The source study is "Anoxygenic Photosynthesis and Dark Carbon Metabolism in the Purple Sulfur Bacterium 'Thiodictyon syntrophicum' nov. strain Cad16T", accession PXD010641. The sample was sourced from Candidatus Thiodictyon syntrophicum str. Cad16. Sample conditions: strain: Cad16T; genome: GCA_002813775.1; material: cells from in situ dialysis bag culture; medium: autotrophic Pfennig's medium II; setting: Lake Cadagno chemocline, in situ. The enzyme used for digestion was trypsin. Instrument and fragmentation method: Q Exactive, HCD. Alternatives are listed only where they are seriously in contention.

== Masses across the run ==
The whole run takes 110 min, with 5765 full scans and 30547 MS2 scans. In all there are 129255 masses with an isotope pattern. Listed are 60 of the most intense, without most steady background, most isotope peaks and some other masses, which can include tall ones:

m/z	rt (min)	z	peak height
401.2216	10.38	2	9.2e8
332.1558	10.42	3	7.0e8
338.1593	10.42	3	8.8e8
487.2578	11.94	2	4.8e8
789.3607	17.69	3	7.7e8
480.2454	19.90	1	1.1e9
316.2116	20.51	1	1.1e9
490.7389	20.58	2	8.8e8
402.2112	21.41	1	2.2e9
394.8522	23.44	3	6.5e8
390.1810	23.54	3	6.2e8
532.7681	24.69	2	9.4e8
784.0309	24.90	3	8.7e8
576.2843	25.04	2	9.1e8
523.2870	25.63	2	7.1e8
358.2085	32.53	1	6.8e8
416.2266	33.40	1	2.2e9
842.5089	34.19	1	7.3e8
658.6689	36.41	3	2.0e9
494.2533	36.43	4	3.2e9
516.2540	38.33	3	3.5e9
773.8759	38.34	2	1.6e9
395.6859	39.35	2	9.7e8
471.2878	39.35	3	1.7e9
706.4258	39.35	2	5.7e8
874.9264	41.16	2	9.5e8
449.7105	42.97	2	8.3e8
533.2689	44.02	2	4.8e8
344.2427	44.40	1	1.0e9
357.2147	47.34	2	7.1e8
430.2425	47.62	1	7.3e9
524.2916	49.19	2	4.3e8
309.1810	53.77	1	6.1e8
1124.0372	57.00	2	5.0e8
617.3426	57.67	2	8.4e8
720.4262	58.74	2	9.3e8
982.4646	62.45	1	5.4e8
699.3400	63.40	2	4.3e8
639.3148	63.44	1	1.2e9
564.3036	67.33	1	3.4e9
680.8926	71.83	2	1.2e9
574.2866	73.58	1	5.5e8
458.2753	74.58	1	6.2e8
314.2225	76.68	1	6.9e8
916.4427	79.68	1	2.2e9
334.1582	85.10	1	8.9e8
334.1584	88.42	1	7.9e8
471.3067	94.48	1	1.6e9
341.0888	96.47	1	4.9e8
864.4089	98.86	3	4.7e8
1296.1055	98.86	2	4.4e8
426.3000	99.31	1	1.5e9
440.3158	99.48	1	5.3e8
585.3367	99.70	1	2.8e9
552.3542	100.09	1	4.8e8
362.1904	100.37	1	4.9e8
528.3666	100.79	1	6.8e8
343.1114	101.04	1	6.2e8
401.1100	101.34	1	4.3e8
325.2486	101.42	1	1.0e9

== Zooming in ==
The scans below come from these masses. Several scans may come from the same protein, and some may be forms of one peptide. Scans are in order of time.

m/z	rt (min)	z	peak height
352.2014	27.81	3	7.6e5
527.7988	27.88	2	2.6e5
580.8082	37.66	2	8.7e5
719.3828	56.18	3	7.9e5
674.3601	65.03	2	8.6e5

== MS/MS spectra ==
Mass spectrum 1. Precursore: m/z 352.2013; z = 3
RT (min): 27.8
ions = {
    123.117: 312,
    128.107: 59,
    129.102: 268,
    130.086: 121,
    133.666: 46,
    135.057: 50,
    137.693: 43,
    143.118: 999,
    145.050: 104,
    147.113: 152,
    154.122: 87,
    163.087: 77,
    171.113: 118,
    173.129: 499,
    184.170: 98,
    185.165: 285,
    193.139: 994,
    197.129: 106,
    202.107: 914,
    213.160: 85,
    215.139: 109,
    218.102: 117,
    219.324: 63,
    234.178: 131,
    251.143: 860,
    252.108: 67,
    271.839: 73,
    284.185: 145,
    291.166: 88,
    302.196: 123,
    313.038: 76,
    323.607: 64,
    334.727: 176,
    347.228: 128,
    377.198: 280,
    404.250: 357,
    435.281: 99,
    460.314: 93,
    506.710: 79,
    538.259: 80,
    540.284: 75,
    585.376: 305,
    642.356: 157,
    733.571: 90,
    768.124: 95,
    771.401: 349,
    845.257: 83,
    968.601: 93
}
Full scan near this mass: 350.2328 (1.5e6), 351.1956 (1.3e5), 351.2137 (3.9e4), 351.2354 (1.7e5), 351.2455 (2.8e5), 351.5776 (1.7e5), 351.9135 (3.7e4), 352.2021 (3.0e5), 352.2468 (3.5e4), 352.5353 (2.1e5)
Peak assignments: y1-H2O at 129.102, y1-NH3 at 130.086, a2 at 143.118, y1 at 147.113, b2 at 171.113, y3 at 291.166, y7-H2O^2+ at 377.198, y4 at 404.250, y6 at 642.356, y7 at 771.401
Possible sequences: {"LGIETHLGSK": 0.99}

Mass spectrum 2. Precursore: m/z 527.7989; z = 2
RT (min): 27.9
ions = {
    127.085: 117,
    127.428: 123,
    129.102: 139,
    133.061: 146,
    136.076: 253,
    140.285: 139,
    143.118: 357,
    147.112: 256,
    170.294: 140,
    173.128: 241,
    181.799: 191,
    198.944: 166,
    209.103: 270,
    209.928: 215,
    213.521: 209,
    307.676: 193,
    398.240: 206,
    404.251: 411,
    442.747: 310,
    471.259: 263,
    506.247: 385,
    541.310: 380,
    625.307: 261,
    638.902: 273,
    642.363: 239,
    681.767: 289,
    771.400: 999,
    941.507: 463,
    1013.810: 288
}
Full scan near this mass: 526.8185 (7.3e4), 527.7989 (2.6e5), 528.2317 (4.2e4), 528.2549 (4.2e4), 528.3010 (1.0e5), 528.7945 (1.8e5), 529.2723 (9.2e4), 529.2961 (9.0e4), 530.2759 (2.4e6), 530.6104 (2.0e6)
Same neutral mass as scan 1, in a different charge state and at about the same time. Shared peaks include scan 1's y1, y4, y6 and y7.
Peak assignments: y1-H2O at 129.102, a2 at 143.118, y1 at 147.112, y4 at 404.251, y8^2+ at 442.747, y9^2+ at 471.259, y5 at 541.310, y6 at 642.363, y7 at 771.400, y9 at 941.507
Possible sequences: {"LGIETHLGSK": 0.99}

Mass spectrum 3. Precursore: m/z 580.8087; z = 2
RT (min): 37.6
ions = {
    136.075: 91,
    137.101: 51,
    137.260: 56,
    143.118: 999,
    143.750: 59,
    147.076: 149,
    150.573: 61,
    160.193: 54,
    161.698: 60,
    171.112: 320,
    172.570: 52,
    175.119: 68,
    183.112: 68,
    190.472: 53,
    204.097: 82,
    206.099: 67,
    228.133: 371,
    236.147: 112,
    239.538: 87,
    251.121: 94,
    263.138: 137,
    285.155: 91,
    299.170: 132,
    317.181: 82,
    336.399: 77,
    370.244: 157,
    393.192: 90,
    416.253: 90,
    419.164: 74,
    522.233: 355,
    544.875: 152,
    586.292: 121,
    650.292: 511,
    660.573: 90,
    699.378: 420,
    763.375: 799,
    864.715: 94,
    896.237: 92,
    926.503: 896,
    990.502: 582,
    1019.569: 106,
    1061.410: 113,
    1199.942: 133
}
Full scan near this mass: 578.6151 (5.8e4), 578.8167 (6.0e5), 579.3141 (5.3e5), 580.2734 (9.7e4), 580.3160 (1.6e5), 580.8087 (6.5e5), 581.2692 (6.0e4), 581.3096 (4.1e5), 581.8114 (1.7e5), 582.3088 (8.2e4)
Peak assignments: a2 at 143.118, b2 at 171.112, y1 at 175.119, b3 at 228.133, b4 at 285.155, y3 at 393.192, y4 at 522.233, y5-CH4SO at 586.292, y5 at 650.292, y6-CH4SO at 699.378, y6 at 763.375, y9-CH4SO at 926.503, y9 at 990.502
Possible sequences: {"AVGGLLQEM(+15.99)AR": 0.99}

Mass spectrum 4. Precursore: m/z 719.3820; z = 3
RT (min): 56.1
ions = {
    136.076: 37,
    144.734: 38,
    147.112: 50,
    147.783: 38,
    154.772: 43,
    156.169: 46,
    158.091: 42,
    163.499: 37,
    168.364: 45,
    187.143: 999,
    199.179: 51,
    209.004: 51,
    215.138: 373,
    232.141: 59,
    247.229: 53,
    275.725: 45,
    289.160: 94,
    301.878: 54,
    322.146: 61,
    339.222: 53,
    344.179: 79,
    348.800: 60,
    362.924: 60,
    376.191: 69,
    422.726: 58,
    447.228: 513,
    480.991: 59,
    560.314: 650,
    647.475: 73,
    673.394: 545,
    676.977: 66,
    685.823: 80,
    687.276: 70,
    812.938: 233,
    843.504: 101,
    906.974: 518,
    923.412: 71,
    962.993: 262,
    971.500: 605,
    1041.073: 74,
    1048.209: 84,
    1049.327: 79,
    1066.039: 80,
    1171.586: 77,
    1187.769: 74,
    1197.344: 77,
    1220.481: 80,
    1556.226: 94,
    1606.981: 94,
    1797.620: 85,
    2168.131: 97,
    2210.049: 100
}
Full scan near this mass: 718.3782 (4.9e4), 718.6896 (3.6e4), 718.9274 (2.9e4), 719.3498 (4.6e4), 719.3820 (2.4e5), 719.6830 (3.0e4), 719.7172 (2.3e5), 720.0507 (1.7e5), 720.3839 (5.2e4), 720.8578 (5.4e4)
Peak assignments: y1-NH3 at 158.091, a2 at 187.143, b2 at 215.138, y2 at 232.141, y3 at 289.160, b3 at 344.179, y4 at 376.191, y5 at 447.228, y6 at 560.314, y7 at 673.394, b13^2+ at 685.823, y16^2+ at 812.938, y9 at 843.504, y18^2+ at 906.974, b19^2+ at 962.993, y19^2+ at 971.500
Possible sequences: {"TLETSARPIDNDGLIIASGGR": 0.99}

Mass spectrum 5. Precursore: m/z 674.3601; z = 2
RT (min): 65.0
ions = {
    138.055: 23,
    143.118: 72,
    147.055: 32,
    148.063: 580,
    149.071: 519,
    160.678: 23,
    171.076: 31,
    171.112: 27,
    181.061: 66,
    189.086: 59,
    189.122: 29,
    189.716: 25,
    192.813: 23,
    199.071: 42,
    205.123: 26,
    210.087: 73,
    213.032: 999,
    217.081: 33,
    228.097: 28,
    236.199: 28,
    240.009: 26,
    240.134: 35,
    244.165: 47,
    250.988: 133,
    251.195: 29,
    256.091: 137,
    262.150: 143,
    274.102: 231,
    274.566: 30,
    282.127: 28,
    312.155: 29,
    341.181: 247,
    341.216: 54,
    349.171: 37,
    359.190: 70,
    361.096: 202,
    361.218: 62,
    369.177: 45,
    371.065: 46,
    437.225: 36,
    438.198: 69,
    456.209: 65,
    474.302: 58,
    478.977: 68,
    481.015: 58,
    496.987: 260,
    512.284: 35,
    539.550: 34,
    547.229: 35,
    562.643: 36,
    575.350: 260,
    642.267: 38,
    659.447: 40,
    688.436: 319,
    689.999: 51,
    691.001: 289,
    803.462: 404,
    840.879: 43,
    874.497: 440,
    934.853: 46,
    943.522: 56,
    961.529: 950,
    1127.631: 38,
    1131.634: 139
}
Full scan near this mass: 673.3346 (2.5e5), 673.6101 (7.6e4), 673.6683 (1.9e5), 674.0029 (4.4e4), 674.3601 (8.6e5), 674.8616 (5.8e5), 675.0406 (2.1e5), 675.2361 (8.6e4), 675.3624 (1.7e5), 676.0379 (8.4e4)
Peak assignments: internal-GL-CO at 143.118, internal-GL at 171.112, a2 at 189.086, b2-H2O at 199.071, b2 at 217.081, b3-H2O at 256.091, y2 at 262.150, b3 at 274.102, y3 at 361.218, b4-H2O at 369.177, b5-H2O at 456.209, y4 at 474.302, y5 at 575.350, b7-H2O at 642.267, y6 at 688.436, y7 at 803.462, y8 at 874.497, y9-H2O at 943.522, y9 at 961.529, y11 at 1131.634
Possible sequences: {"ESGLSADLTLVSR": 0.99}

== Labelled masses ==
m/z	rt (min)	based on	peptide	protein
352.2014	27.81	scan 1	LGIETHLGSK	Pyridine nucleotide-disulfide oxidoreductase (A0A2K8U6A9)
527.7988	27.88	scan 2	LGIETHLGSK	Pyridine nucleotide-disulfide oxidoreductase (A0A2K8U6A9)
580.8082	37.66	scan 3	AVGGLLQEM(+15.99)AR	Pyridine nucleotide-disulfide oxidoreductase (A0A2K8U6A9)
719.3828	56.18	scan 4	TLETSARPIDNDGLIIASGGR	Pyridine nucleotide-disulfide oxidoreductase (A0A2K8U6A9)
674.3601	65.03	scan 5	ESGLSADLTLVSR	Pyridine nucleotide-disulfide oxidoreductase (A0A2K8U6A9)

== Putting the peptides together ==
- Scans 1, 2, 3, 4 and 5: 4 peptides of Pyridine nucleotide-disulfide oxidoreductase (THSYN_09305, A0A2K8U6A9, Candidatus Thiodictyon). These scans cover residues 22-34, 86-106 and 200-220 of its 375 residues.